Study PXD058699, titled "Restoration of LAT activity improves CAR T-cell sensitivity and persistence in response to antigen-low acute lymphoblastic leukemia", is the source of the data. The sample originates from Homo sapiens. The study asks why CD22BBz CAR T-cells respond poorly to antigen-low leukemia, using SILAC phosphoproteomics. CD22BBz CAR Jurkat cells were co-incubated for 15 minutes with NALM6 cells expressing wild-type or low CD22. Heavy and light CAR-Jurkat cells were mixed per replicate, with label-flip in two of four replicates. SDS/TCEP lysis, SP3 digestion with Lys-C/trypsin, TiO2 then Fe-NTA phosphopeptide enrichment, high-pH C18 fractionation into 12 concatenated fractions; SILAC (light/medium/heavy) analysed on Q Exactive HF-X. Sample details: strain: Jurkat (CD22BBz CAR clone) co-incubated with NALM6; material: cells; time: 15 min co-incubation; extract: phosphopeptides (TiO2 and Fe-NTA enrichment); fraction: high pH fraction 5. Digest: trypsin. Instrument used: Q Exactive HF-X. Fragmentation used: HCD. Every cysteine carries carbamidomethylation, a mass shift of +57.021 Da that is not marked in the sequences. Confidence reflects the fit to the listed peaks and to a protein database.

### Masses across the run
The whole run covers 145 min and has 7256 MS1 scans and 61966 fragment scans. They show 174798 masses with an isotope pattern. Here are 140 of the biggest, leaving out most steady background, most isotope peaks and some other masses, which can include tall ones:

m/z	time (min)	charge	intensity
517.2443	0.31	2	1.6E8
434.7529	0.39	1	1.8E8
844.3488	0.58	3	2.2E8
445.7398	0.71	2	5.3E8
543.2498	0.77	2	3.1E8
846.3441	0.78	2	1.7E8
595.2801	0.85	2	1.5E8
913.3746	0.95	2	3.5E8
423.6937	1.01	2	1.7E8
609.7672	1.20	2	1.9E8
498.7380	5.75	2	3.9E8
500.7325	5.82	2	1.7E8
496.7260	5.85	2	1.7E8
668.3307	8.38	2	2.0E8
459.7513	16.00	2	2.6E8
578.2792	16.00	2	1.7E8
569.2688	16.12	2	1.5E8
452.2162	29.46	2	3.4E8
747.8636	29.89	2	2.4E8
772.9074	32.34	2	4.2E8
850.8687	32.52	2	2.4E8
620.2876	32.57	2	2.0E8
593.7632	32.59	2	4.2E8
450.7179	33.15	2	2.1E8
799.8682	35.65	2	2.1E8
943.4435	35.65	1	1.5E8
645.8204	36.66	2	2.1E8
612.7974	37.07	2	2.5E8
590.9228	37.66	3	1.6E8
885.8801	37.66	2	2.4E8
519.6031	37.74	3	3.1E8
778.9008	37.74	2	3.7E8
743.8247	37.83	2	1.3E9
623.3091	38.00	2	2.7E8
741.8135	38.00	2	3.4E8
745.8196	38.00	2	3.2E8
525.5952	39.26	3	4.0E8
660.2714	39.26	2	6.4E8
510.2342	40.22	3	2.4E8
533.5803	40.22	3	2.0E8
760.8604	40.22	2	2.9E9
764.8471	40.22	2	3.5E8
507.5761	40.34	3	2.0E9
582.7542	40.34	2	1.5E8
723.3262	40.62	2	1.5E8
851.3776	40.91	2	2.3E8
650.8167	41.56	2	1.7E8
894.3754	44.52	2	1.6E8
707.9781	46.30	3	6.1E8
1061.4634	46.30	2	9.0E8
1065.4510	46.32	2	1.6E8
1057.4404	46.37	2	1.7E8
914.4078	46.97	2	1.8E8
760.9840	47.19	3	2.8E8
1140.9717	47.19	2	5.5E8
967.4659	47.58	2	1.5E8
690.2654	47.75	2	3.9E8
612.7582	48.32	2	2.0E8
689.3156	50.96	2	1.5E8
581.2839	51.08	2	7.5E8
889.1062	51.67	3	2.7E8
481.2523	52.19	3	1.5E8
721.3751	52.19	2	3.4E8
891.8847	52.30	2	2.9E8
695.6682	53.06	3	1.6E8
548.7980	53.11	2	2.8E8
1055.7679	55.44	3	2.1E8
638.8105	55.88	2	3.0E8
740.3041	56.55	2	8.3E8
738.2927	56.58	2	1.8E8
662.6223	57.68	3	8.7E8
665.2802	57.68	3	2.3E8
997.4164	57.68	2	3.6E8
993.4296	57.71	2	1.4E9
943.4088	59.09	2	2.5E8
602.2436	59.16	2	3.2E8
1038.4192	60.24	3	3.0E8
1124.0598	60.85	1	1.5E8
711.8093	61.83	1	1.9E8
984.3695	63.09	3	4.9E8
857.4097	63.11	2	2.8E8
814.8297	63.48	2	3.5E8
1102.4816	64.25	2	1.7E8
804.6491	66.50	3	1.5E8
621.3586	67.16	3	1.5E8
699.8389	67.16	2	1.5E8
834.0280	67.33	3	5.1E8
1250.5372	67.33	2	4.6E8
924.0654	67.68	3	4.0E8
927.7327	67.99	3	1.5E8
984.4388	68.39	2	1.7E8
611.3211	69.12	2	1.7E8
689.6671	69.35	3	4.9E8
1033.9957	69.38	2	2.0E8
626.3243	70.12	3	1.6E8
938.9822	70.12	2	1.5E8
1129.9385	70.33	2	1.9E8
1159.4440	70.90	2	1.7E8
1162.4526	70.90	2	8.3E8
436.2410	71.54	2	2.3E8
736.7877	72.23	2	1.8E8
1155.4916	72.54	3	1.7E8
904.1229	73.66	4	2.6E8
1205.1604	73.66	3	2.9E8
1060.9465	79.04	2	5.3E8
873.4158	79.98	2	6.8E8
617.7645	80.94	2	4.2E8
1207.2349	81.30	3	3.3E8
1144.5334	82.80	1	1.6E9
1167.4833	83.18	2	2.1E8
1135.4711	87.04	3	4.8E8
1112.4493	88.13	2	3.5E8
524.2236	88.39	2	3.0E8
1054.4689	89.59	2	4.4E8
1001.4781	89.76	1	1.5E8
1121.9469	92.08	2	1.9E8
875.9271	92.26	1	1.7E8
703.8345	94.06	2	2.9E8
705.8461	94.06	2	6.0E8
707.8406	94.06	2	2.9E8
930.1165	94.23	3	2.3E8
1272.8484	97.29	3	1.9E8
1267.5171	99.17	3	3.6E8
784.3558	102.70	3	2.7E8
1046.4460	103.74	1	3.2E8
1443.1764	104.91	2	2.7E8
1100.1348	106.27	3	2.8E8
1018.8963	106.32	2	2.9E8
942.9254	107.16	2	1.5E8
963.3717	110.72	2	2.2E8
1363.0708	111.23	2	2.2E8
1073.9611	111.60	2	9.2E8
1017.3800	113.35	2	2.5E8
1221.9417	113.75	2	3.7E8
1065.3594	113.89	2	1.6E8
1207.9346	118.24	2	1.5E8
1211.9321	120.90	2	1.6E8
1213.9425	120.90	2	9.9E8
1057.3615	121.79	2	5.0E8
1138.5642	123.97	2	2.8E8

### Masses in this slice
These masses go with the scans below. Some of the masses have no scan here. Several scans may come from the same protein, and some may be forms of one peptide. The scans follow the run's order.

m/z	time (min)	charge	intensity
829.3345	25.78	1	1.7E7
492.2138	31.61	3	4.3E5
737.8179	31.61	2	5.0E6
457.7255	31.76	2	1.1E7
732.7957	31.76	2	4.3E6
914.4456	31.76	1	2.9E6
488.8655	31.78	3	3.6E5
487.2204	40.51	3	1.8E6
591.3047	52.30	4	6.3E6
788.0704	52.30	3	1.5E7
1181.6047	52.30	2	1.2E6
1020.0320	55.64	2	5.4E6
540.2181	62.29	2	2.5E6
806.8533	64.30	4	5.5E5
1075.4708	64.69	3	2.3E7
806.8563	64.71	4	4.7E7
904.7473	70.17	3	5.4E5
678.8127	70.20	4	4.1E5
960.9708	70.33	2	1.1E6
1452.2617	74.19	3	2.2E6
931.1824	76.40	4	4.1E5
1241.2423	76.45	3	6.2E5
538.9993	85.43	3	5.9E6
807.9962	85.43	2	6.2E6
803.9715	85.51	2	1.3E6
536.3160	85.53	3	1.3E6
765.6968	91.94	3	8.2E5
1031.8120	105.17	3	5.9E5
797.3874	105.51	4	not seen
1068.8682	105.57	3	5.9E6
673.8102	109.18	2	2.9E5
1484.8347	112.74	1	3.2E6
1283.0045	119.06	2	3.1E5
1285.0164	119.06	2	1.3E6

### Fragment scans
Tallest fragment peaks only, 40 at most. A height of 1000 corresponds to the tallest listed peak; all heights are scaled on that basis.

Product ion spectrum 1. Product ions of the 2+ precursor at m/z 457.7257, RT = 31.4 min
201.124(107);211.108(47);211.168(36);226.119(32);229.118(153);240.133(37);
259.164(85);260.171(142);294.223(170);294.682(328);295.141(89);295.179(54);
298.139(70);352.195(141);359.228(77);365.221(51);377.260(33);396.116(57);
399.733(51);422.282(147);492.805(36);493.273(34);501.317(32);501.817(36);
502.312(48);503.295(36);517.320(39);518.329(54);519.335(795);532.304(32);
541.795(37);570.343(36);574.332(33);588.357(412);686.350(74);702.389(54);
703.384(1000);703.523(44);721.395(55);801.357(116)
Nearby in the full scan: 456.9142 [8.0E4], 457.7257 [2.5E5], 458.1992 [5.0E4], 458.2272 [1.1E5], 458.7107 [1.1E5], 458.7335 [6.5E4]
Suggested sequence: LDS(+79.97)PQIR(+6.02) 99%
Protein: SLIT-ROBO Rho GTPase-activating protein 2 (SRGAP2, O75044)
Interpreted peaks:
- 294.223: y2
- 422.282: y3
- 519.335: y4
- 260.171: y4²⁺
- 801.357: y6
- 229.118: b2
- 396.116: b3
- 502.312: y4-NH3
- 588.357: y5-H3PO4
- 294.682: y5-H3PO4²⁺
- 703.384: y6-H3PO4
- 352.195: y6-H3PO4²⁺
- 211.108: b2-H2O
- 298.139: b3-H3PO4
- 201.124: a2
- 226.119: internal PQ

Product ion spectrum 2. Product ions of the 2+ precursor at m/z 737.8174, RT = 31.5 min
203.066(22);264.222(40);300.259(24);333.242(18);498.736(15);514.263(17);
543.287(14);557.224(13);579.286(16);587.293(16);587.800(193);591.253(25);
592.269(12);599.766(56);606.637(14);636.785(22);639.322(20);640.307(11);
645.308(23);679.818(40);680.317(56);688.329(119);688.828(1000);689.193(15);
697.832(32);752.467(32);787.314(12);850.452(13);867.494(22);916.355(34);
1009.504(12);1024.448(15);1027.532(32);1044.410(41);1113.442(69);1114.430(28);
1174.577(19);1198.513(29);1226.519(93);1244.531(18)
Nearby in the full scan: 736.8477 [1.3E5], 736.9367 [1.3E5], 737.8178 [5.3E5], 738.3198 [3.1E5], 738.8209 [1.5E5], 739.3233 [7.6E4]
Suggested sequence: SDFCDR(+6.02)EQS(+79.97)LK(+4.03) 99%
Protein: Semaphorin-4D (SEMA4D, Q92854)
Interpreted peaks:
- 264.222: y2
- 688.329: y5
- 850.452: y6
- 636.785: y9²⁺
- 203.066: b2
- 787.314: b6
- 916.355: b7
- 1044.410: b8
- 333.242: y3-H3PO4
- 752.467: y6-H3PO4
- 867.494: y7-H3PO4
- 1027.532: y8-H3PO4
- 514.263: y8-H3PO4²⁺
- 1174.577: y9-H3PO4
- 587.800: y9-H3PO4²⁺
- 645.308: y10-H3PO4²⁺
- 1113.442: b9-H3PO4
- 557.224: b9-H3PO4²⁺
- 1226.519: b10-H3PO4
- 688.828: precursor-H3PO4²⁺

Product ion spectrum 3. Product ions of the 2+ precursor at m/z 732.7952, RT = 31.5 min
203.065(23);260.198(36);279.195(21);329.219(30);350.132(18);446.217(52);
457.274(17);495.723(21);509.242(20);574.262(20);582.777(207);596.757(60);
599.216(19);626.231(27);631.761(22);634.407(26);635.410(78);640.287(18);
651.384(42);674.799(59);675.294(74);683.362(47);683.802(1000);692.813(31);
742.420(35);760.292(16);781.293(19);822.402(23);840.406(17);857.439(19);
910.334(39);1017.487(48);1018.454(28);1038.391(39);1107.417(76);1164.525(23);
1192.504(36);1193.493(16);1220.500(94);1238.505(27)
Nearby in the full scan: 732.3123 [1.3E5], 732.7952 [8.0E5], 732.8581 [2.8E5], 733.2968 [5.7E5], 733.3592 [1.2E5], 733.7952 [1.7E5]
Compared with scan 2, this peptide measures about 10.04 Da lighter. Shared peaks include that scan's b2. Shifted by that mass, divided by the ion's charge: that scan's y6 to 840.406, y9²⁺ to 631.761.
Suggested sequence: SDFCDREQS(+79.97)LK 99%
Protein: Semaphorin-4D (SEMA4D, Q92854)
Interpreted peaks:
- 260.198: y2
- 840.406: y6
- 631.761: y9²⁺
- 203.065: b2
- 350.132: b3
- 781.293: b6
- 910.334: b7
- 1038.391: b8
- 329.219: y3-H3PO4
- 457.274: y4-H3PO4
- 742.420: y6-H3PO4
- 822.402: y6-H2O
- 857.439: y7-H3PO4
- 1017.487: y8-H3PO4
- 509.242: y8-H3PO4²⁺
- 1164.525: y9-H3PO4
- 582.777: y9-H3PO4²⁺
- 640.287: y10-H3PO4²⁺
- 1107.417: b9-H3PO4
- 1220.500: b10-H3PO4
- 683.802: precursor-H3PO4²⁺

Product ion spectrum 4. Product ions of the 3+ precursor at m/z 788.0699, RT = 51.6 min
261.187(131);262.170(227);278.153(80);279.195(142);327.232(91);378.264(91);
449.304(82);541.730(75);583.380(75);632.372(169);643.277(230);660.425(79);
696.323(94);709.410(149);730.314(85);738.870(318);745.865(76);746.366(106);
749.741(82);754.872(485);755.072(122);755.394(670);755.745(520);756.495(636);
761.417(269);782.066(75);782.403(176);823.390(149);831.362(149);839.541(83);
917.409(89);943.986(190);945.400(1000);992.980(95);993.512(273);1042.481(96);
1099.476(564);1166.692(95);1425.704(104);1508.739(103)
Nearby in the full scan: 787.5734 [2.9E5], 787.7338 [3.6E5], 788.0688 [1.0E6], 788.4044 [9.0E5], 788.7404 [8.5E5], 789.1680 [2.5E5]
Suggested sequence: R(+6.02)DYSDSTNPGPPK(+4.03)T(+79.97)PPIAVQK(+4.03) 99%
Protein: DNA nucleotidylexotransferase (DNTT, P04053)
Interpreted peaks:
- 279.195: y2
- 378.264: y3
- 449.304: y4
- 756.495: y7
- 1166.692: y10
- 632.372: y11²⁺
- 709.410: y13²⁺
- 278.153: b2
- 643.277: b5
- 730.314: b6
- 831.362: b7
- 945.400: b8
- 1099.476: b10
- 1425.704: b13
- 992.980: b18²⁺
- 261.187: y2-H2O
- 262.170: y2-NH3
- 839.541: y8-H3PO4
- 583.380: y11-H3PO4²⁺
- 660.425: y13-H3PO4²⁺
- 541.730: b10-NH3²⁺
- 1508.739: b14-H3PO4
- 754.872: b14-H3PO4²⁺
- 943.986: b18-H3PO4²⁺
- 993.512: b19-H3PO4²⁺
- 917.409: a8
- 782.066: precursor-H2O³⁺
- 782.403: precursor-NH3³⁺
- 327.232: internal PPK(+4.03)

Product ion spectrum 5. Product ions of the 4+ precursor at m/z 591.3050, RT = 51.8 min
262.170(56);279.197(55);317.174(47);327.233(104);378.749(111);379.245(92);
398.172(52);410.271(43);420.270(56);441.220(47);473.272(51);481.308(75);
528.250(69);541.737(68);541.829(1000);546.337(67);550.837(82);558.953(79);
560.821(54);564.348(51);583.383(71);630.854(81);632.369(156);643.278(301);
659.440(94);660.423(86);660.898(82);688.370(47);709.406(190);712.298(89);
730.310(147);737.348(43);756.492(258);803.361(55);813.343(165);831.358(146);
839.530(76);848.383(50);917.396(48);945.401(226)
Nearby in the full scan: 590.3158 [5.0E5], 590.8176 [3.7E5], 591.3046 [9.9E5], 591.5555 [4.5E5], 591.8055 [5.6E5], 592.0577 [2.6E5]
Same neutral mass as scan 4, at another charge and at about the same time. Shared peaks include that scan's b5, b6, b7, b8, y2, y7, y11²⁺ and y13²⁺.
Suggested sequence: R(+6.02)DYSDSTNPGPPK(+4.03)T(+79.97)PPIAVQK(+4.03) 99%
Protein: DNA nucleotidylexotransferase (DNTT, P04053)
Interpreted peaks:
- 279.197: y2
- 659.440: y6
- 756.492: y7
- 378.749: y7²⁺
- 632.369: y11²⁺
- 709.406: y13²⁺
- 473.272: y13³⁺
- 441.220: b3
- 528.250: b4
- 643.278: b5
- 730.310: b6
- 831.358: b7
- 945.401: b8
- 262.170: y2-NH3
- 839.530: y8-H3PO4
- 420.270: y8-H3PO4²⁺
- 583.383: y11-H3PO4²⁺
- 660.423: y13-H3PO4²⁺
- 712.298: b6-H2O
- 813.343: b7-H2O
- 803.361: a7
- 327.233: internal PPK(+4.03)
- 481.308: internal PGPPK(+4.03)

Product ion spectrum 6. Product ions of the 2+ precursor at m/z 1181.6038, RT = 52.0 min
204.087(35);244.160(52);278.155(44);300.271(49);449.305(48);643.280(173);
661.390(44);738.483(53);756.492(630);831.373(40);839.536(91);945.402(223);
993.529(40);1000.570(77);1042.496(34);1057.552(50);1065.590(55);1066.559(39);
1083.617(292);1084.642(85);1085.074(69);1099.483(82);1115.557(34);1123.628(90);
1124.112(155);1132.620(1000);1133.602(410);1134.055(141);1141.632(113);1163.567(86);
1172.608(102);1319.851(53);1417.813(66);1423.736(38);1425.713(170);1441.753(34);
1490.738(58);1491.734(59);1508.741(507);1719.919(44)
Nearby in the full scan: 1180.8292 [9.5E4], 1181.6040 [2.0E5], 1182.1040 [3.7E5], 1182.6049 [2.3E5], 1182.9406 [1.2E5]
Same neutral mass as scan 5, in a different charge state and at about the same time. The peaks in common include that scan's b5, b7, b8 and y7.
Suggested sequence: R(+6.02)DYSDSTNPGPPK(+4.03)T(+79.97)PPIAVQK(+4.03) 99%
Protein: DNA nucleotidylexotransferase (DNTT, P04053)
Interpreted peaks:
- 449.305: y4
- 756.492: y7
- 1417.813: y13
- 1719.919: y16
- 278.155: b2
- 643.280: b5
- 831.373: b7
- 945.402: b8
- 1099.483: b10
- 1425.713: b13
- 1042.496: b19²⁺
- 839.536: y8-H3PO4
- 1319.851: y13-H3PO4
- 1508.741: b14-H3PO4
- 993.529: b19-H3PO4²⁺
- 1057.552: b20-H3PO4²⁺
- 1132.620: precursor-H3PO4²⁺
- 1172.608: precursor-H2O²⁺

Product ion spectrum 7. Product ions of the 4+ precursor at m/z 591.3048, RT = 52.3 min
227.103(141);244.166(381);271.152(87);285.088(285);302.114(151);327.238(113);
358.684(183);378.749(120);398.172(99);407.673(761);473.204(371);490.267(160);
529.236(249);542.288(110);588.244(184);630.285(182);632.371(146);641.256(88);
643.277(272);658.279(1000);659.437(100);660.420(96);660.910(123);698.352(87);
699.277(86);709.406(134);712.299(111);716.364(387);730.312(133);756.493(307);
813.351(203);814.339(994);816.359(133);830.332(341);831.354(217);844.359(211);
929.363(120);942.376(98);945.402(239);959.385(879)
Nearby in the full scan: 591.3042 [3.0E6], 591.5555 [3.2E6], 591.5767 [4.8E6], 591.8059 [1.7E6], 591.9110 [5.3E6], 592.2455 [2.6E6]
Same precursor as scan 5 and at about the same time. The peaks in common include that scan's b6, b7, b8, y6, y7, y7²⁺, y11²⁺ and y13²⁺.
Suggested sequence: R(+6.02)DYSDSTNPGPPK(+4.03)T(+79.97)PPIAVQK(+4.03) 90%
Protein: DNA nucleotidylexotransferase (DNTT, P04053)
Interpreted peaks:
- 659.437: y6
- 756.493: y7
- 378.749: y7²⁺
- 632.371: y11²⁺
- 709.406: y13²⁺
- 643.277: b5
- 730.312: b6
- 831.354: b7
- 945.402: b8
- 473.204: b8²⁺
- 660.420: y13-H3PO4²⁺
- 712.299: b6-H2O
- 813.351: b7-H2O
- 814.339: b7-NH3
- 407.673: b7-NH3²⁺

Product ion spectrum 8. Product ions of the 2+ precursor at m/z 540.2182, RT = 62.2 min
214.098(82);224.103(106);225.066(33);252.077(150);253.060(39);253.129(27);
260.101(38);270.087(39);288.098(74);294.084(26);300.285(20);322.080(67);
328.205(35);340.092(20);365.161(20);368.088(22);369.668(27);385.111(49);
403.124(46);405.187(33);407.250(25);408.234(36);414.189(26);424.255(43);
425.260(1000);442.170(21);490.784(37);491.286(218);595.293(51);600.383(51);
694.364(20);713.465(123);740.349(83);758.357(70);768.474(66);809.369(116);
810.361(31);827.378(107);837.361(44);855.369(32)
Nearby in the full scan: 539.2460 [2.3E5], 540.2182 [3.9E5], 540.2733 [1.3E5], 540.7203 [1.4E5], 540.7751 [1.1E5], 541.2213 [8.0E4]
Suggested sequence: T(+79.97)ASS(+79.97)REIR 60%; TAS(+79.97)S(+79.97)REIR 20%; T(+79.97)AS(+79.97)SREIR 10%
Localization is not certain.
Protein: DnaJ homolog subfamily C member 10 (DNAJC10, Q8IXB1)
Interpreted peaks (top candidate):
- 740.349: y5
- 827.378: y6
- 253.060: b2
- 340.092: b3
- 809.369: y6-H2O
- 810.361: y6-NH3
- 405.187: y6-H2O²⁺
- 322.080: b3-H2O
- 225.066: a2

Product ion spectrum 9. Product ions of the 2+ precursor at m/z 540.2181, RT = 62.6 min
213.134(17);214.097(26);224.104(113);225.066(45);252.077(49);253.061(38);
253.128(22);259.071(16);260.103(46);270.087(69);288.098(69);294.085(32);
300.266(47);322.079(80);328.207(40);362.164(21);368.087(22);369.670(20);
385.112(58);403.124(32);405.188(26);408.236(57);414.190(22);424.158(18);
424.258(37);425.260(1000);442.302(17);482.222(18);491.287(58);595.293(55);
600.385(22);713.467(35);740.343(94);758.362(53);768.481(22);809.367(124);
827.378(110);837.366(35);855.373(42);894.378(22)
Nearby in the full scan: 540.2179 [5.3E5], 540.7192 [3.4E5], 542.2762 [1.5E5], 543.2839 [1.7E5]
Suggested sequence: TAS(+79.97)S(+79.97)REIR 60%; T(+79.97)ASS(+79.97)REIR 15%; T(+79.97)AS(+79.97)SREIR 15%
Localization is not certain.
Protein: DnaJ homolog subfamily C member 10 (DNAJC10, Q8IXB1)
Interpreted peaks (top candidate):
- 740.343: y5
- 362.164: y5-NH3²⁺
- 809.367: y6-H3PO4
- 405.188: y6-H3PO4²⁺
- 322.079: b3-H2O

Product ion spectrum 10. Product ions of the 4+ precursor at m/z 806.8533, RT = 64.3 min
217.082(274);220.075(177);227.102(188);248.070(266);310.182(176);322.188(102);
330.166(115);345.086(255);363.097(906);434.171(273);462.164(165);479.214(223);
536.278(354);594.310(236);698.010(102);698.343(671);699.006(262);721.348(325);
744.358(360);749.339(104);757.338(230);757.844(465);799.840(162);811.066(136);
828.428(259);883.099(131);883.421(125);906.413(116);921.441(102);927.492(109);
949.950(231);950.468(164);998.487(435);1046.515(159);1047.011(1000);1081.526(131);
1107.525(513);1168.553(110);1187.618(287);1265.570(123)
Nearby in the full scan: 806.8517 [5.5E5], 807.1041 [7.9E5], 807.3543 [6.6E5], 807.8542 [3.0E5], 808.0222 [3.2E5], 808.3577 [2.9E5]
Suggested sequence: CSDVSELSSS(+79.97)PPGPYHQEPYVCK(+4.03)PEER(+6.02) 80%; CSDVSELS(+79.97)SSPPGPYHQEPYVCK(+4.03)PEER(+6.02) 10%; CSDVSELSS(+79.97)SPPGPYHQEPYVCK(+4.03)PEER(+6.02) 5%
Localization is not certain.
Protein: 5'-AMP-activated protein kinase subunit beta-1 (PRKAB1, Q9Y478)
Interpreted peaks (top candidate):
- 310.182: y2
- 536.278: y4
- 828.428: y6
- 927.492: y7
- 1187.618: y9
- 594.310: y9²⁺
- 921.441: y14²⁺
- 949.950: y15²⁺
- 998.487: y16²⁺
- 1047.011: y17²⁺
- 698.343: y17³⁺
- 248.070: b2
- 363.097: b3
- 462.164: b4
- 1081.526: y18-H3PO4²⁺
- 1168.553: y20-H3PO4²⁺
- 1265.570: y21-NH3²⁺
- 345.086: b3-H2O
- 220.075: a2
- 434.171: a4
- 217.082: internal SE
- 227.102: internal EP
- 330.166: internal SEL

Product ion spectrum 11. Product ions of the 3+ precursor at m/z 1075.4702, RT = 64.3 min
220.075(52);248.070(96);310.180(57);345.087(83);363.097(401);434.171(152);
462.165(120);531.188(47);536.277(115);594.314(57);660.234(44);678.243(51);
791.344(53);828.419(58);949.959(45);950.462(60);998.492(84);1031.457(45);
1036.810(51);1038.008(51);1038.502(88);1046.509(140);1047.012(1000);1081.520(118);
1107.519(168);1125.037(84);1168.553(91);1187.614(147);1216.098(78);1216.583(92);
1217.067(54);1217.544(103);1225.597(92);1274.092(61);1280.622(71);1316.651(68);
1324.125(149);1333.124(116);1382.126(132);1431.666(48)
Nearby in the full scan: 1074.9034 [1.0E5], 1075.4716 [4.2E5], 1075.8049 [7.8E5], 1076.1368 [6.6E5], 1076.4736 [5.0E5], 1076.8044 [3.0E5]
Suggested sequence: CSDVSELSSS(+79.97)PPGPYHQEPYVCK(+4.03)PEER(+6.02) 95%
Protein: 5'-AMP-activated protein kinase subunit beta-1 (PRKAB1, Q9Y478)
Interpreted peaks:
- 310.180: y2
- 536.277: y4
- 828.419: y6
- 1187.614: y9
- 594.314: y9²⁺
- 1316.651: y10
- 949.959: y15²⁺
- 998.492: y16²⁺
- 1047.012: y17²⁺
- 1217.544: y20²⁺
- 1274.092: y21²⁺
- 1382.126: y23²⁺
- 1431.666: y24²⁺
- 248.070: b2
- 363.097: b3
- 462.165: b4
- 678.243: b6
- 1038.008: y17-H2O²⁺
- 1038.502: y17-NH3²⁺
- 1081.520: y18-H3PO4²⁺
- 1125.037: y19-H3PO4²⁺
- 1168.553: y20-H3PO4²⁺
- 1333.124: y23-H3PO4²⁺
- 345.087: b3-H2O
- 531.188: b5-H2O
- 660.234: b6-H2O
- 220.075: a2
- 434.171: a4
- 950.462: y15²⁺ isotope

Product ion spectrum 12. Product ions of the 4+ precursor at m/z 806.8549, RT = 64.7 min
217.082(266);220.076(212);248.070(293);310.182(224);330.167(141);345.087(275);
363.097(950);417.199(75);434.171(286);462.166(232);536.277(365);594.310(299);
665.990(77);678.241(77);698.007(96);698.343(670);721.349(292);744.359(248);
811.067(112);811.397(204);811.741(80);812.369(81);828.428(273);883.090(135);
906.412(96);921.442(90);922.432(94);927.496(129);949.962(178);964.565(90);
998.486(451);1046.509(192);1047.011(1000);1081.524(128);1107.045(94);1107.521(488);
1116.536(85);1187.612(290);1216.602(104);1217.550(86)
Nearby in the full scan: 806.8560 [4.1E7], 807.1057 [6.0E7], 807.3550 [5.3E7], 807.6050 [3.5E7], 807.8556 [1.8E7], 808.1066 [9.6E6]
The same neutral mass as scan 11, at another charge and at about the same time. The peaks in common include scan 11's y4, y6, y9, y9²⁺, y15²⁺, y16²⁺, y17²⁺ and y20²⁺.
Suggested sequence: CSDVSELSSS(+79.97)PPGPYHQEPYVCK(+4.03)PEER(+6.02) 90%; CSDVSELS(+79.97)SSPPGPYHQEPYVCK(+4.03)PEER(+6.02) 5%
Localization is not certain.
Protein: 5'-AMP-activated protein kinase subunit beta-1 (PRKAB1, Q9Y478)
Interpreted peaks (top candidate):
- 310.182: y2
- 536.277: y4
- 828.428: y6
- 927.496: y7
- 1187.612: y9
- 594.310: y9²⁺
- 921.442: y14²⁺
- 949.962: y15²⁺
- 998.486: y16²⁺
- 665.990: y16³⁺
- 1047.011: y17²⁺
- 698.343: y17³⁺
- 1217.550: y20²⁺
- 248.070: b2
- 363.097: b3
- 462.166: b4
- 678.241: b6
- 811.397: y6-NH3
- 1081.524: y18-H3PO4²⁺
- 345.087: b3-H2O
- 220.076: a2
- 434.171: a4
- 217.082: internal SE
- 330.167: internal SEL
- 417.199: internal SELS

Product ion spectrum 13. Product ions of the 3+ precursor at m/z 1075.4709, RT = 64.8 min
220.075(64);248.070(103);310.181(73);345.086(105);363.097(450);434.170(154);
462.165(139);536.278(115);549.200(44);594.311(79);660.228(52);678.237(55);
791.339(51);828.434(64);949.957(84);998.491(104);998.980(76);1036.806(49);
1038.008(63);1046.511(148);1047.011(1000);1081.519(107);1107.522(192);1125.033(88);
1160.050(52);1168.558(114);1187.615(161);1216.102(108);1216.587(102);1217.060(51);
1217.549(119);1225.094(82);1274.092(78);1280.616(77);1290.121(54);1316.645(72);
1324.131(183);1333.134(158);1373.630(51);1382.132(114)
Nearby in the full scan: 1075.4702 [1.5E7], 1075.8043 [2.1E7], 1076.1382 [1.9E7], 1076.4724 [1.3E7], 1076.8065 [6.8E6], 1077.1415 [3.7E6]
Same neutral mass as scan 12, at another charge and at about the same time. The peaks in common include scan 12's y4, y6, y9, y9²⁺, y15²⁺, y16²⁺, y17²⁺ and y20²⁺.
Suggested sequence: CSDVSELSSS(+79.97)PPGPYHQEPYVCK(+4.03)PEER(+6.02) 95%
Protein: 5'-AMP-activated protein kinase subunit beta-1 (PRKAB1, Q9Y478)
Interpreted peaks:
- 310.181: y2
- 536.278: y4
- 828.434: y6
- 1187.615: y9
- 594.311: y9²⁺
- 1316.645: y10
- 949.957: y15²⁺
- 998.491: y16²⁺
- 1047.011: y17²⁺
- 1217.549: y20²⁺
- 1274.092: y21²⁺
- 1382.132: y23²⁺
- 248.070: b2
- 363.097: b3
- 462.165: b4
- 549.200: b5
- 678.237: b6
- 791.339: b7
- 1038.008: y17-H2O²⁺
- 1081.519: y18-H3PO4²⁺
- 1125.033: y19-H3PO4²⁺
- 1168.558: y20-H3PO4²⁺
- 1225.094: y21-H3PO4²⁺
- 1333.134: y23-H3PO4²⁺
- 1373.630: y23-NH3²⁺
- 345.086: b3-H2O
- 660.228: b6-H2O
- 220.075: a2
- 434.170: a4

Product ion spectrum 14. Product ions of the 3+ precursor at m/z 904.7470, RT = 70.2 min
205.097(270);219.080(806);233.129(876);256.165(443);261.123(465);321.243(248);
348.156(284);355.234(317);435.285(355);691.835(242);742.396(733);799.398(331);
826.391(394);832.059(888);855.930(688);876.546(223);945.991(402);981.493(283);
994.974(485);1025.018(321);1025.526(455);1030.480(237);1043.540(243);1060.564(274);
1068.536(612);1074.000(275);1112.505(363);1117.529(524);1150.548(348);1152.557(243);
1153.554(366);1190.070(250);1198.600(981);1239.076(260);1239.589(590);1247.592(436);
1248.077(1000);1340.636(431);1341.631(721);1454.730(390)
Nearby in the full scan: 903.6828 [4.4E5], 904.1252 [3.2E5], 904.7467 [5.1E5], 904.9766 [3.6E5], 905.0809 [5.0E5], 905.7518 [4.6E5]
Suggested sequence: M(+15.99)APYSSAGPSHLDSHDS(+79.97)SQLLNGLK(+4.03) 80%; M(+15.99)APYSSAGPSHLDS(+79.97)HDSSQLLNGLK(+4.03) 5%; something unlisted 15%
Localization is not certain.
Protein: Diacylglycerol lipase-beta (DAGLB, Q8NCG7)
Interpreted peaks (top candidate):
- 321.243: y3
- 435.285: y4
- 876.546: y8
- 1043.540: y9
- 691.835: y12²⁺
- 994.974: y18²⁺
- 1030.480: y19²⁺
- 1074.000: y20²⁺
- 1117.529: y21²⁺
- 1247.592: y23²⁺
- 832.059: y23³⁺
- 219.080: b2
- 1025.526: y9-H2O
- 945.991: y18-H3PO4²⁺
- 981.493: y19-H3PO4²⁺
- 1025.018: y20-H3PO4²⁺
- 1068.536: y21-H3PO4²⁺
- 1190.070: y22-H2O²⁺
- 1198.600: y23-H3PO4²⁺
- 1239.076: y23-NH3²⁺
- 233.129: internal PY-CO
- 261.123: internal PY
- 348.156: internal PYS
- 355.234: internal QLL
- 1239.589: y23-NH3²⁺ isotope

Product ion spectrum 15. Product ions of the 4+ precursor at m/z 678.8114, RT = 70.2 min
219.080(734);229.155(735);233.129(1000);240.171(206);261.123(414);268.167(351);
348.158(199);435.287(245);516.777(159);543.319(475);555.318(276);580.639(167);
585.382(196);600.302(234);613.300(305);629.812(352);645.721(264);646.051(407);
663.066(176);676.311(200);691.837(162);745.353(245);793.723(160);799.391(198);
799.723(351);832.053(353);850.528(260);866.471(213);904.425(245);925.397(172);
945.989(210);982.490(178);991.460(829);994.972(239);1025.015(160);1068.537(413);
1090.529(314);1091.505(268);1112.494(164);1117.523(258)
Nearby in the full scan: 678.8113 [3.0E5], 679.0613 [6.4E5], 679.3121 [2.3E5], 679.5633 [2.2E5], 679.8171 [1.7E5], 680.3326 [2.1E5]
Suggested sequence: M(+15.99)APYSSAGPSHLDSHDSS(+79.97)QLLNGLK(+4.03) 30%; M(+15.99)APYSSAGPSHLDSHDS(+79.97)SQLLNGLK(+4.03) 25%; M(+15.99)APYSSAGPSHLDS(+79.97)HDSSQLLNGLK(+4.03) 5%; something unlisted 40%
Localization is not certain.
Protein: Diacylglycerol lipase-beta (DAGLB, Q8NCG7), if the peptide is right
Interpreted peaks (top candidate):
- 435.287: y4
- 691.837: y12²⁺
- 994.972: y18²⁺
- 1117.523: y21²⁺
- 745.353: y21³⁺
- 832.053: y23³⁺
- 219.080: b2
- 945.989: y18-H3PO4²⁺
- 1025.015: y20-H3PO4²⁺
- 1068.537: y21-H3PO4²⁺
- 348.158: internal PYS

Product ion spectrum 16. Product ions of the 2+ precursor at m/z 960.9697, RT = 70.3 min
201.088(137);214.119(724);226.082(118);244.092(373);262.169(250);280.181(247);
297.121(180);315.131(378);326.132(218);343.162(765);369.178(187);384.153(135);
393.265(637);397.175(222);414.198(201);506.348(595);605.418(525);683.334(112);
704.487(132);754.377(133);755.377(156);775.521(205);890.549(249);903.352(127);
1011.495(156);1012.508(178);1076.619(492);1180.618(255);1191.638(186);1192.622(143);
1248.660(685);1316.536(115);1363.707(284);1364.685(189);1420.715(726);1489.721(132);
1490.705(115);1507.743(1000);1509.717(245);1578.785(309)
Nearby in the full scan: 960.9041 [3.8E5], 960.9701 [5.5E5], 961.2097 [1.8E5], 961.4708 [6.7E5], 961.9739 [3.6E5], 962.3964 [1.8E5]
Suggested sequence: VNEASGDGDGEDAVVILEK(+4.03) 99%
Protein: m7GpppX diphosphatase (DCPS, Q96C86)
Interpreted peaks:
- 280.181: y2
- 393.265: y3
- 506.348: y4
- 605.418: y5
- 704.487: y6
- 775.521: y7
- 890.549: y8
- 1076.619: y10
- 1191.638: y11
- 1248.660: y12
- 1363.707: y13
- 1420.715: y14
- 1507.743: y15
- 754.377: y15²⁺
- 1578.785: y16
- 214.119: b2
- 343.162: b3
- 414.198: b4
- 1316.536: b14
- 262.169: y2-H2O
- 1489.721: y15-H2O
- 1490.705: y15-NH3
- 326.132: b3-NH3
- 397.175: b4-NH3
- 201.088: internal EA
- 226.082: internal NE-H2O
- 244.092: internal NE
- 297.121: internal NEA-H2O
- 315.131: internal NEA

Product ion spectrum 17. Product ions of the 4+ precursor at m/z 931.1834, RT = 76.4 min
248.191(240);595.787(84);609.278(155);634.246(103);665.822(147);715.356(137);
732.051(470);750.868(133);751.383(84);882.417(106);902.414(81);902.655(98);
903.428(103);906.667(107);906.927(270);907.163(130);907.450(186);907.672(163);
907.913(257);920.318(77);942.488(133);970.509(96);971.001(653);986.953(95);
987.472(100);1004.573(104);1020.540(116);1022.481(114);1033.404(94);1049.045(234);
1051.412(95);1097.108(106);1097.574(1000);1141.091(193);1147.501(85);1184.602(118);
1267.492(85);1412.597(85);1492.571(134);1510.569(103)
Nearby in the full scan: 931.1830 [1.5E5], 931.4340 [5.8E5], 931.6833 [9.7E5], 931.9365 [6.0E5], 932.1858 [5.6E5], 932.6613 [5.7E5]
Suggested sequence: S(+79.97)DSHGLSSSLTDSSSPGVGASCR(+6.02)PSSQPIMSQSLPK(+4.03) 35%; SDSHGLS(+79.97)SSLTDSSSPGVGASCR(+6.02)PSSQPIMSQSLPK(+4.03) 25%; SDS(+79.97)HGLSSSLTDSSSPGVGASCR(+6.02)PSSQPIMSQSLPK(+4.03) 15%; SDSHGLSS(+79.97)SLTDSSSPGVGASCR(+6.02)PSSQPIMSQSLPK(+4.03) 10%; something unlisted 15%
Localization is not certain.
Protein: SLIT-ROBO Rho GTPase-activating protein 2 (SRGAP2, O75044)
Interpreted peaks (top candidate):
- 248.191: y2
- 1004.573: y9
- 942.488: y17²⁺
- 971.001: y18²⁺
- 1020.540: y19²⁺
- 1049.045: y20²⁺
- 1097.574: y21²⁺
- 732.051: y21³⁺
- 1141.091: y22²⁺
- 1184.602: y23²⁺
- 1051.412: b10
- 1267.492: b12
- 634.246: b12²⁺
- 920.318: b9-H2O
- 1033.404: b10-H2O
- 1510.569: b15-H2O

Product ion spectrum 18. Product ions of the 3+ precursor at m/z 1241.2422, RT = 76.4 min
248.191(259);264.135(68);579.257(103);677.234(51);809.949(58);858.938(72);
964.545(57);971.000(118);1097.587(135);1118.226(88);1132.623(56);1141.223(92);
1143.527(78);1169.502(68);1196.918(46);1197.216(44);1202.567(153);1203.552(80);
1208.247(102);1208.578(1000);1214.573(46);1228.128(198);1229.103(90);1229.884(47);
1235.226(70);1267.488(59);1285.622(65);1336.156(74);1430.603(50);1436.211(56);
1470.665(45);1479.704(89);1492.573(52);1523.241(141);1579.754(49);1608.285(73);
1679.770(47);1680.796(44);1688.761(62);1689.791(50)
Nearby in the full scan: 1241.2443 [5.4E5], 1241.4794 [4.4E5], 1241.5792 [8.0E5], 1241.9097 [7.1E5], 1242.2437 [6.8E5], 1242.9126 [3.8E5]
Suggested sequence: SDS(+79.97)HGLSSSLTDSSSPGVGASCR(+6.02)PSSQPIMSQSLPK(+4.03) 50%; S(+79.97)DSHGLSSSLTDSSSPGVGASCR(+6.02)PSSQPIMSQSLPK(+4.03) 40%
Localization is not certain.
Protein: SLIT-ROBO Rho GTPase-activating protein 2 (SRGAP2, O75044)
Interpreted peaks (top candidate):
- 248.191: y2
- 1132.623: y10
- 971.000: y18²⁺
- 1097.587: y21²⁺
- 1228.128: y24²⁺
- 1285.622: y25²⁺
- 1336.156: y26²⁺
- 1436.211: y28²⁺
- 1479.704: y29²⁺
- 1523.241: y30²⁺
- 1608.285: y32²⁺
- 1118.226: y33³⁺
- 677.234: b6
- 1267.488: b12
- 579.257: b6-H3PO4
- 1169.502: b12-H3PO4
- 1430.603: b15-H3PO4
- 1688.761: b34-H3PO4²⁺
- 1208.578: precursor-H3PO4³⁺
- 1235.226: precursor-H2O³⁺

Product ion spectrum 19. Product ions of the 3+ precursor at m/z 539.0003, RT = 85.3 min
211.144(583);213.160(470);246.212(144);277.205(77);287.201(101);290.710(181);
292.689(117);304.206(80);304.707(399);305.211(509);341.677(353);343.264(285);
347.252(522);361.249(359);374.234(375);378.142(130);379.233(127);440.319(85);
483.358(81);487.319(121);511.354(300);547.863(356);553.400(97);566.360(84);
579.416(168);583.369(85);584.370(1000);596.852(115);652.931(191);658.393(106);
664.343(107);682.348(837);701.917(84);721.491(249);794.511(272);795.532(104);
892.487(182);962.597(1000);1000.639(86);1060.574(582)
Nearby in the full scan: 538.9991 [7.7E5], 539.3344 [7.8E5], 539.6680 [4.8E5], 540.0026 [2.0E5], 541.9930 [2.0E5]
Suggested sequence: LVPIK(+4.03)PAPLPLS(+79.97)PGK(+4.03) 99%
Protein: Transcription factor Sp2 (SP2, Q02086)
Interpreted peaks:
- 305.211: y3
- 682.348: y6
- 341.677: y6²⁺
- 892.487: y8
- 1060.574: y10
- 596.852: y11²⁺
- 701.917: y13²⁺
- 213.160: b2
- 287.201: y3-H2O
- 374.234: y4-H3PO4
- 487.319: y5-H3PO4
- 584.370: y6-H3PO4
- 664.343: y6-H2O
- 292.689: y6-H3PO4²⁺
- 794.511: y8-H3PO4
- 962.597: y10-H3PO4
- 547.863: y11-H3PO4²⁺
- 652.931: y13-H3PO4²⁺
- 211.144: internal PI
- 246.212: internal IK(+4.03)
- 343.264: internal PIK(+4.03)
- 378.142: internal PLS(+79.97)
- 379.233: internal PAPL
- 440.319: internal PIK(+4.03)P
- 511.354: internal PIK(+4.03)PA

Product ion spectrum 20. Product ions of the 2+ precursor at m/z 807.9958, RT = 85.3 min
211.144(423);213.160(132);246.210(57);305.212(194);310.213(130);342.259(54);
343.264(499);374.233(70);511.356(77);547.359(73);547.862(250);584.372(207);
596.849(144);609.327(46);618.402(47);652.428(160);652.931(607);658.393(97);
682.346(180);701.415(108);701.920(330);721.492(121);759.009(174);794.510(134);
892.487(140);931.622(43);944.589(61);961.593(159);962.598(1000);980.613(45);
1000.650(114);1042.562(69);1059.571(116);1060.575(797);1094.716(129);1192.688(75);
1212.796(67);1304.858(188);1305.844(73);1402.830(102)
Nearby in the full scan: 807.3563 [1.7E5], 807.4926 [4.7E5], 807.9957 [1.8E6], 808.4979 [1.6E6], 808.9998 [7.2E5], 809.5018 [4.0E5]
The same neutral mass as scan 19, in a different charge state and at about the same time. The peaks in common include scan 19's b2, y3, y6, y8, y10, y11²⁺ and y13²⁺.
Suggested sequence: LVPIK(+4.03)PAPLPLS(+79.97)PGK(+4.03) 99%
Protein: Transcription factor Sp2 (SP2, Q02086)
Interpreted peaks:
- 305.212: y3
- 682.346: y6
- 892.487: y8
- 1060.575: y10
- 1192.688: y11
- 596.849: y11²⁺
- 1402.830: y13
- 701.920: y13²⁺
- 213.160: b2
- 310.213: b3
- 374.233: y4-H3PO4
- 584.372: y6-H3PO4
- 794.510: y8-H3PO4
- 962.598: y10-H3PO4
- 1042.562: y10-H2O
- 1094.716: y11-H3PO4
- 547.862: y11-H3PO4²⁺
- 1304.858: y13-H3PO4
- 652.931: y13-H3PO4²⁺
- 1212.796: b12-H3PO4
- 759.009: precursor-H3PO4²⁺
- 211.144: internal PI
- 246.210: internal IK(+4.03)
- 343.264: internal PIK(+4.03)
- 511.356: internal PIK(+4.03)PA

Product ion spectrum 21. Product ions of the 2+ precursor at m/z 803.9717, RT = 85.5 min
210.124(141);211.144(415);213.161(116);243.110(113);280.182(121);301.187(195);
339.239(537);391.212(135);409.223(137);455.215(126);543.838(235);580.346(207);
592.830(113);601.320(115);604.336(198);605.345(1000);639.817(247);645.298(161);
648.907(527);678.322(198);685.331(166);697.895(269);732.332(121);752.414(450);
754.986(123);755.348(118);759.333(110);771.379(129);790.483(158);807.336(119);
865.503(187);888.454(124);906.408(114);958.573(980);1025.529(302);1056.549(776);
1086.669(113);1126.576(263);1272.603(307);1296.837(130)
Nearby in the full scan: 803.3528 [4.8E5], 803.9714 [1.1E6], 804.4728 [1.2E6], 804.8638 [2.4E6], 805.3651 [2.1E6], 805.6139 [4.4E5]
Relative to scan 20, the neutral mass is about 8.05 Da lighter. The peaks in common include scan 20's b2. Moved by the same mass, divided by the ion's charge: that scan's y11²⁺ to 592.830, y13²⁺ to 697.895.
Suggested sequence: LVPIKPAPLPLS(+79.97)PGK 90%
Protein: Transcription factor Sp2 (SP2, Q02086)
Interpreted peaks:
- 301.187: y3
- 678.322: y6
- 888.454: y8
- 1056.549: y10
- 592.830: y11²⁺
- 697.895: y13²⁺
- 213.161: b2
- 580.346: y6-H3PO4
- 790.483: y8-H3PO4
- 958.573: y10-H3PO4
- 1086.669: y11-H3PO4
- 543.838: y11-H3PO4²⁺
- 648.907: y13-H3PO4²⁺
- 754.986: precursor-H3PO4²⁺
- 211.144: internal PI
- 339.239: internal PIK
- 685.331: internal PLPLS(+79.97)P

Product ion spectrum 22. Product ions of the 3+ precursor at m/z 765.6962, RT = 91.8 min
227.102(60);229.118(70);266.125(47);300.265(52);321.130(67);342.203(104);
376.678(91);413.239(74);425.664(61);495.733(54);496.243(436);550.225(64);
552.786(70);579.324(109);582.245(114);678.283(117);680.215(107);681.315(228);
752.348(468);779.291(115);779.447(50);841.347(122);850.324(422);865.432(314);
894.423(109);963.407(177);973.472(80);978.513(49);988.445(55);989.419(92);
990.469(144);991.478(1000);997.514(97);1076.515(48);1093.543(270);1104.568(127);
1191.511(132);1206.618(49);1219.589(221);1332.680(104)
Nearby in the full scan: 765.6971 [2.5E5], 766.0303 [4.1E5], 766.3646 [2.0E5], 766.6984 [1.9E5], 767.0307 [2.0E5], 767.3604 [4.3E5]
Suggested sequence: S(+79.97)HNNFVAILDLPEGEHQYK(+4.03) 99%
Protein: 5'-AMP-activated protein kinase subunit beta-1 (PRKAB1, Q9Y478)
Interpreted peaks:
- 579.324: y4
- 894.423: y7
- 991.478: y8
- 496.243: y8²⁺
- 1104.568: y9
- 552.786: y9²⁺
- 1219.589: y10
- 1332.680: y11
- 680.215: b5
- 779.291: b6
- 850.324: b7
- 425.664: b7²⁺
- 963.407: b8
- 1191.511: b10
- 973.472: y8-H2O
- 321.130: b3-H3PO4
- 582.245: b5-H3PO4
- 681.315: b6-H3PO4
- 752.348: b7-H3PO4
- 376.678: b7-H3PO4²⁺
- 865.432: b8-H3PO4
- 978.513: b9-H3PO4
- 1093.543: b10-H3PO4
- 1206.618: b11-H3PO4
- 227.102: internal PE
- 229.118: internal LD
- 266.125: internal HQ
- 342.203: internal ILD
- 413.239: internal AILD
- 550.225: internal PEGEH
- 678.283: internal PEGEHQ

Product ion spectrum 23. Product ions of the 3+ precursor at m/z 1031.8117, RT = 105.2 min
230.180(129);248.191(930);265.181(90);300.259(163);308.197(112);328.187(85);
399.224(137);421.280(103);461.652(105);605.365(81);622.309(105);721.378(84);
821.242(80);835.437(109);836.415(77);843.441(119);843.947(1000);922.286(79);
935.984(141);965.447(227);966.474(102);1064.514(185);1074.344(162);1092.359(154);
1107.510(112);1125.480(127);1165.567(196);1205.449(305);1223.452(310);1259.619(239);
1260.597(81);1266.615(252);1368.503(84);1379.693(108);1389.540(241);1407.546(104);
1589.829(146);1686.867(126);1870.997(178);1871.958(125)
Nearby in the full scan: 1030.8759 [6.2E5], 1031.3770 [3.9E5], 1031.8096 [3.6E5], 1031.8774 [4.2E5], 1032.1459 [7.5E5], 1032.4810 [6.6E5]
Suggested sequence: HS(+79.97)SGEQDTSTLPSPPLLTTVEDVNQDNK(+4.03) 55%; HSS(+79.97)GEQDTSTLPSPPLLTTVEDVNQDNK(+4.03) 40%
Localization is not certain.
Protein: Granule associated Rac and RHOG effector protein 1 (GARRE1, O15063)
Interpreted peaks (top candidate):
- 265.181: y2
- 622.309: y5
- 721.378: y6
- 836.415: y7
- 965.447: y8
- 1064.514: y9
- 1165.567: y10
- 1266.615: y11
- 1379.693: y12
- 1589.829: y14
- 1686.867: y15
- 843.947: y15²⁺
- 1870.997: y17
- 935.984: y17²⁺
- 821.242: b7
- 922.286: b8
- 461.652: b8²⁺
- 1223.452: b11
- 1407.546: b13
- 835.437: y15-NH3²⁺
- 1092.359: b10-H2O
- 1125.480: b11-H3PO4
- 1205.449: b11-H2O
- 1389.540: b13-H2O
- 966.474: b19-H3PO4²⁺
- 308.197: internal PPL
- 399.224: internal STLP
- 421.280: internal PPLL
- 605.365: internal PSPPLL

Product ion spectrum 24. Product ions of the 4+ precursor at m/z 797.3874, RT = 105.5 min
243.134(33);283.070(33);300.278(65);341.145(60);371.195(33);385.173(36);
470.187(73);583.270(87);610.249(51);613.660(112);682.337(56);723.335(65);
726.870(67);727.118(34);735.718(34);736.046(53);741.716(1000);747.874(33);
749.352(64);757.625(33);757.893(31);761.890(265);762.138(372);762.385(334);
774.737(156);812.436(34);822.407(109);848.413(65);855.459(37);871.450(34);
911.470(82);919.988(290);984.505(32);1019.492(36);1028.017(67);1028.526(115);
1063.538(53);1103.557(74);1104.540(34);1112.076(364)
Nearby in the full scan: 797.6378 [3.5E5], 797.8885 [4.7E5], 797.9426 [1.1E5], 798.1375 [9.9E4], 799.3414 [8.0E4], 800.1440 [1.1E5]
Suggested sequence: TT(+79.97)PDQELVPASEPVWERPWSVEEIRR 75%; T(+79.97)TPDQELVPASEPVWERPWSVEEIRR 10%
Localization is not certain.
Protein: WASH complex subunit 2C (WASHC2C, Q9Y4E1)
Interpreted peaks (top candidate):
- 871.450: y13²⁺
- 919.988: y14²⁺
- 613.660: y14³⁺
- 984.505: y15²⁺
- 1028.017: y16²⁺
- 1063.538: y17²⁺
- 1112.076: y18²⁺
- 741.716: y18³⁺
- 774.737: y19³⁺
- 812.436: y20³⁺
- 855.459: y21³⁺
- 726.870: y24⁴⁺
- 283.070: b2
- 911.470: y14-NH3²⁺
- 1019.492: y16-NH3²⁺
- 1103.557: y18-NH3²⁺
- 243.134: internal EL
- 341.145: internal PDQ
- 371.195: internal QEL
- 385.173: internal PASE
- 470.187: internal PDQE
- 583.270: internal PDQEL
- 682.337: internal PDQELV
- 727.118: y24⁴⁺ isotope
- 1028.526: y16²⁺ isotope

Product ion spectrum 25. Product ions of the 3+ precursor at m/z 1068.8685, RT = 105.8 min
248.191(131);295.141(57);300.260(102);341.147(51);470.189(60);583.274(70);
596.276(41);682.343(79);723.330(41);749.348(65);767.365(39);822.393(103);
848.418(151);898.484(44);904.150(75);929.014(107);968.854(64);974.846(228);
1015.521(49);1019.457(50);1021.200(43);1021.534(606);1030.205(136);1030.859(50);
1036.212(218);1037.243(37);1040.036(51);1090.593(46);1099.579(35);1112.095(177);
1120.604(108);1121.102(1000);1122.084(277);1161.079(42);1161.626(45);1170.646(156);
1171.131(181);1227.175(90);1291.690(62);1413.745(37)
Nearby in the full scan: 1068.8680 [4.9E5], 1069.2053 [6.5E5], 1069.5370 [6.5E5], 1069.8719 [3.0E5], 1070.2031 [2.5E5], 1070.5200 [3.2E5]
Suggested sequence: TT(+79.97)PDQELVPASEPVWER(+6.02)PWSVEEIR(+6.02)R(+6.02) 45%; T(+79.97)TPDQELVPASEPVWER(+6.02)PWSVEEIR(+6.02)R(+6.02) 15%; something unlisted 40%
Localization is not certain.
Protein: WASH complex subunit 2C (WASHC2C, Q9Y4E1), if the peptide is right
Interpreted peaks (top candidate):
- 929.014: y14²⁺
- 1121.102: y18²⁺
- 1170.646: y19²⁺
- 1227.175: y20²⁺
- 1291.690: y21²⁺
- 974.846: y24³⁺
- 1112.095: y18-H2O²⁺
- 1161.626: y19-H2O²⁺
- 767.365: b7-H3PO4
- 1036.212: precursor-H3PO4³⁺
- 341.147: internal PDQ
- 470.189: internal PDQE
- 583.274: internal PDQEL
- 682.343: internal PDQELV

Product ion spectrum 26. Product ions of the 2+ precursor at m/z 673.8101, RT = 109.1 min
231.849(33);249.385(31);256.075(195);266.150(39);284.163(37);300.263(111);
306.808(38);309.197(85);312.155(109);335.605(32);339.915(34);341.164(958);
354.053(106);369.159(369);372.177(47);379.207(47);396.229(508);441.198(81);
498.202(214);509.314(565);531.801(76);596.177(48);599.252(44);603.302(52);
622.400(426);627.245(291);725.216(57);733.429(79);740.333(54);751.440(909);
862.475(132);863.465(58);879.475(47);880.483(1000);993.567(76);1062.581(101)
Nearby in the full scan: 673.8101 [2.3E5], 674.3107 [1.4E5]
Suggested sequence: not identified

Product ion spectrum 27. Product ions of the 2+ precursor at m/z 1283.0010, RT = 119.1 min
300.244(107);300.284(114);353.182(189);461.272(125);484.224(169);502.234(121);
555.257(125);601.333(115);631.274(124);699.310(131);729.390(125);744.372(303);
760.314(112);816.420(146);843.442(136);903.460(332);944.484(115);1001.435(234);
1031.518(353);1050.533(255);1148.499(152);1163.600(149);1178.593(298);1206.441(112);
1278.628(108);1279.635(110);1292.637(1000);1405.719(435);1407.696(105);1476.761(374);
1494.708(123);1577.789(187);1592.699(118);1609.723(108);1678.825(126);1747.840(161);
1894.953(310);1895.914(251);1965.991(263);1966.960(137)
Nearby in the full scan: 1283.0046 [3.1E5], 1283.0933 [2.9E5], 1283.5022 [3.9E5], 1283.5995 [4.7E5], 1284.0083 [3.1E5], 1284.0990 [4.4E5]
Suggested sequence: GLFS(+79.97)DEEDSEDLFSSQS(+79.97)ASNLK 90%; GLFS(+79.97)DEEDSEDLFSSQSAS(+79.97)NLK 10%
Localization is not certain.
Protein: WASH complex subunit 2C (WASHC2C, Q9Y4E1)
Interpreted peaks (top candidate):
- 461.272: y4
- 699.310: y6
- 1001.435: y9
- 1148.499: y10
- 1592.699: y14
- 601.333: y6-H3PO4
- 729.390: y7-H3PO4
- 816.420: y8-H3PO4
- 903.460: y9-H3PO4
- 1050.533: y10-H3PO4
- 1163.600: y11-H3PO4
- 1278.628: y12-H3PO4
- 1407.696: y13-H3PO4
- 1494.708: y14-H3PO4
- 1609.723: y15-H3PO4
- 502.234: b5-H3PO4
- 631.274: b6-H3PO4
- 760.314: b7-H3PO4
- 1206.441: b11-H3PO4
- 1279.635: y12-H3PO4 isotope

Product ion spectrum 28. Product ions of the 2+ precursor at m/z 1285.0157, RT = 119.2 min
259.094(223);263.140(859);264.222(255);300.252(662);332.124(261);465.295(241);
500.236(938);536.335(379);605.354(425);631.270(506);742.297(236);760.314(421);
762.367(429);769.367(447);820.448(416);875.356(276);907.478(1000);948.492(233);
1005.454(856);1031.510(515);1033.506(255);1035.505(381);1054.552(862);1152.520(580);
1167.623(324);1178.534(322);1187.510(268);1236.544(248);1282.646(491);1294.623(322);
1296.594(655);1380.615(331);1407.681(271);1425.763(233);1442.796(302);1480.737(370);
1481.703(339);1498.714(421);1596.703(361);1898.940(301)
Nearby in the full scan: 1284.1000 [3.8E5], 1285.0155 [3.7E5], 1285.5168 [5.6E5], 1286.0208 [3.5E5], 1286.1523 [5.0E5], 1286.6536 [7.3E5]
Compared with scan 27, this peptide measures about 4.03 Da heavier. Moved by the same mass: that scan's y4 to 465.295, y9 to 1005.454, y10 to 1152.520, y14 to 1596.703.
Suggested sequence: GLFS(+79.97)DEEDSEDLFSSQS(+79.97)ASNLK(+4.03) 98%
Protein: WASH complex subunit 2C (WASHC2C, Q9Y4E1)
Interpreted peaks:
- 264.222: y2
- 465.295: y4
- 536.335: y5
- 1005.454: y9
- 1152.520: y10
- 1380.615: y12
- 1596.703: y14
- 605.354: y6-H3PO4
- 820.448: y8-H3PO4
- 907.478: y9-H3PO4
- 1054.552: y10-H3PO4
- 1167.623: y11-H3PO4
- 1282.646: y12-H3PO4
- 1498.714: y14-H3PO4
- 631.270: b6-H3PO4
- 760.314: b7-H3PO4

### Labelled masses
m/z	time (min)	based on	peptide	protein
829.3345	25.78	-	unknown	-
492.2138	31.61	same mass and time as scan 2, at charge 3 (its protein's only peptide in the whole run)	SDFCDR(+6.02)EQS(+79.97)LK(+4.03)	SEMA4D (rests on one peptide)
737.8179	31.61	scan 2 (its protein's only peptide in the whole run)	SDFCDR(+6.02)EQS(+79.97)LK(+4.03)	SEMA4D (rests on one peptide)
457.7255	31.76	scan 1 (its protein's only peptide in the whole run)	LDS(+79.97)PQIR(+6.02)	SRGAP2 (rests on one peptide)
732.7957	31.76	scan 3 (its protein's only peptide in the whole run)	SDFCDREQS(+79.97)LK	SEMA4D (rests on one peptide)
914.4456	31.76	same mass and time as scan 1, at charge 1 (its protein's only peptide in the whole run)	LDS(+79.97)PQIR(+6.02)	SRGAP2 (rests on one peptide)
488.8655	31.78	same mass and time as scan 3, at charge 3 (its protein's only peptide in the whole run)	SDFCDREQS(+79.97)LK	SEMA4D (rests on one peptide)
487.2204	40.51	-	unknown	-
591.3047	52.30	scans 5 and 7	R(+6.02)DYSDSTNPGPPK(+4.03)T(+79.97)PPIAVQK(+4.03)	DNTT
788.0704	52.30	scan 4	R(+6.02)DYSDSTNPGPPK(+4.03)T(+79.97)PPIAVQK(+4.03)	DNTT
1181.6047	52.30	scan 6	R(+6.02)DYSDSTNPGPPK(+4.03)T(+79.97)PPIAVQK(+4.03)	DNTT
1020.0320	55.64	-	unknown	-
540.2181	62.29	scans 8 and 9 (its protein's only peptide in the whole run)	TAS(+79.97)S(+79.97)REIR (site uncertain)	DNAJC10 (rests on one peptide)
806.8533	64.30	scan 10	CSDVSELSSS(+79.97)PPGPYHQEPYVCK(+4.03)PEER(+6.02) (site uncertain)	PRKAB1
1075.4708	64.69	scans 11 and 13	CSDVSELSSS(+79.97)PPGPYHQEPYVCK(+4.03)PEER(+6.02)	PRKAB1
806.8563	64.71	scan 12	CSDVSELSSS(+79.97)PPGPYHQEPYVCK(+4.03)PEER(+6.02) (site uncertain)	PRKAB1
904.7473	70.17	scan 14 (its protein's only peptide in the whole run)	M(+15.99)APYSSAGPSHLDSHDS(+79.97)SQLLNGLK(+4.03) (site uncertain)	DAGLB (rests on one peptide)
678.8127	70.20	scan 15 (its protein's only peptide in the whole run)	M(+15.99)APYSSAGPSHLDSHDSS(+79.97)QLLNGLK(+4.03) (only a guess)	DAGLB, if the peptide is right (rests on one peptide)
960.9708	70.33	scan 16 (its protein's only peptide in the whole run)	VNEASGDGDGEDAVVILEK(+4.03)	DCPS (rests on one peptide)
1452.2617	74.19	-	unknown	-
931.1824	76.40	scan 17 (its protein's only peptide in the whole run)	S(+79.97)DSHGLSSSLTDSSSPGVGASCR(+6.02)PSSQPIMSQSLPK(+4.03) (site uncertain)	SRGAP2 (rests on one peptide)
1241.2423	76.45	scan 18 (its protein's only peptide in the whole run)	SDS(+79.97)HGLSSSLTDSSSPGVGASCR(+6.02)PSSQPIMSQSLPK(+4.03) (site uncertain)	SRGAP2 (rests on one peptide)
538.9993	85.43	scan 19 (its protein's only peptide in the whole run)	LVPIK(+4.03)PAPLPLS(+79.97)PGK(+4.03)	SP2 (rests on one peptide)
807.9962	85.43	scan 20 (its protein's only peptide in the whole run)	LVPIK(+4.03)PAPLPLS(+79.97)PGK(+4.03)	SP2 (rests on one peptide)
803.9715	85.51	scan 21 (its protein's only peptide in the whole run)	LVPIKPAPLPLS(+79.97)PGK	SP2 (rests on one peptide)
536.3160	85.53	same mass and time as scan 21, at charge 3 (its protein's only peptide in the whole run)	LVPIKPAPLPLS(+79.97)PGK	SP2 (rests on one peptide)
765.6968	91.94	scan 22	S(+79.97)HNNFVAILDLPEGEHQYK(+4.03)	PRKAB1
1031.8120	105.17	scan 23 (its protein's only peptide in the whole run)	HS(+79.97)SGEQDTSTLPSPPLLTTVEDVNQDNK(+4.03) (site uncertain)	GARRE1 (rests on one peptide)
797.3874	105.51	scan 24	TT(+79.97)PDQELVPASEPVWERPWSVEEIRR (site uncertain)	WASHC2C
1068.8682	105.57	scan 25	TT(+79.97)PDQELVPASEPVWER(+6.02)PWSVEEIR(+6.02)R(+6.02) (only a guess)	WASHC2C, if the peptide is right
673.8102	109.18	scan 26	unknown	-
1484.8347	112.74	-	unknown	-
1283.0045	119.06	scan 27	GLFS(+79.97)DEEDSEDLFSSQS(+79.97)ASNLK (site uncertain)	WASHC2C
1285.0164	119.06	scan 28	GLFS(+79.97)DEEDSEDLFSSQS(+79.97)ASNLK(+4.03)	WASHC2C

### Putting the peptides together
- Scans 1, 17 and 18: 2 peptides of SLIT-ROBO Rho GTPase-activating protein 2 (SRGAP2, O75044). These scans cover residues 852-887 and 914-920 of its 1071 residues.
- Scans 10, 11, 12, 13 and 22: 2 peptides of 5'-AMP-activated protein kinase subunit beta-1 (PRKAB1, Q9Y478). These scans cover residues 108-126 and 173-199 of its 270 residues.
- Scans 24, 27 and 28: 2 peptides of WASH complex subunit 2C (WASHC2C, Q9Y4E1). These scans cover residues 5-30 and 536-557 of its 1341 residues. Scan 25 may belong here too.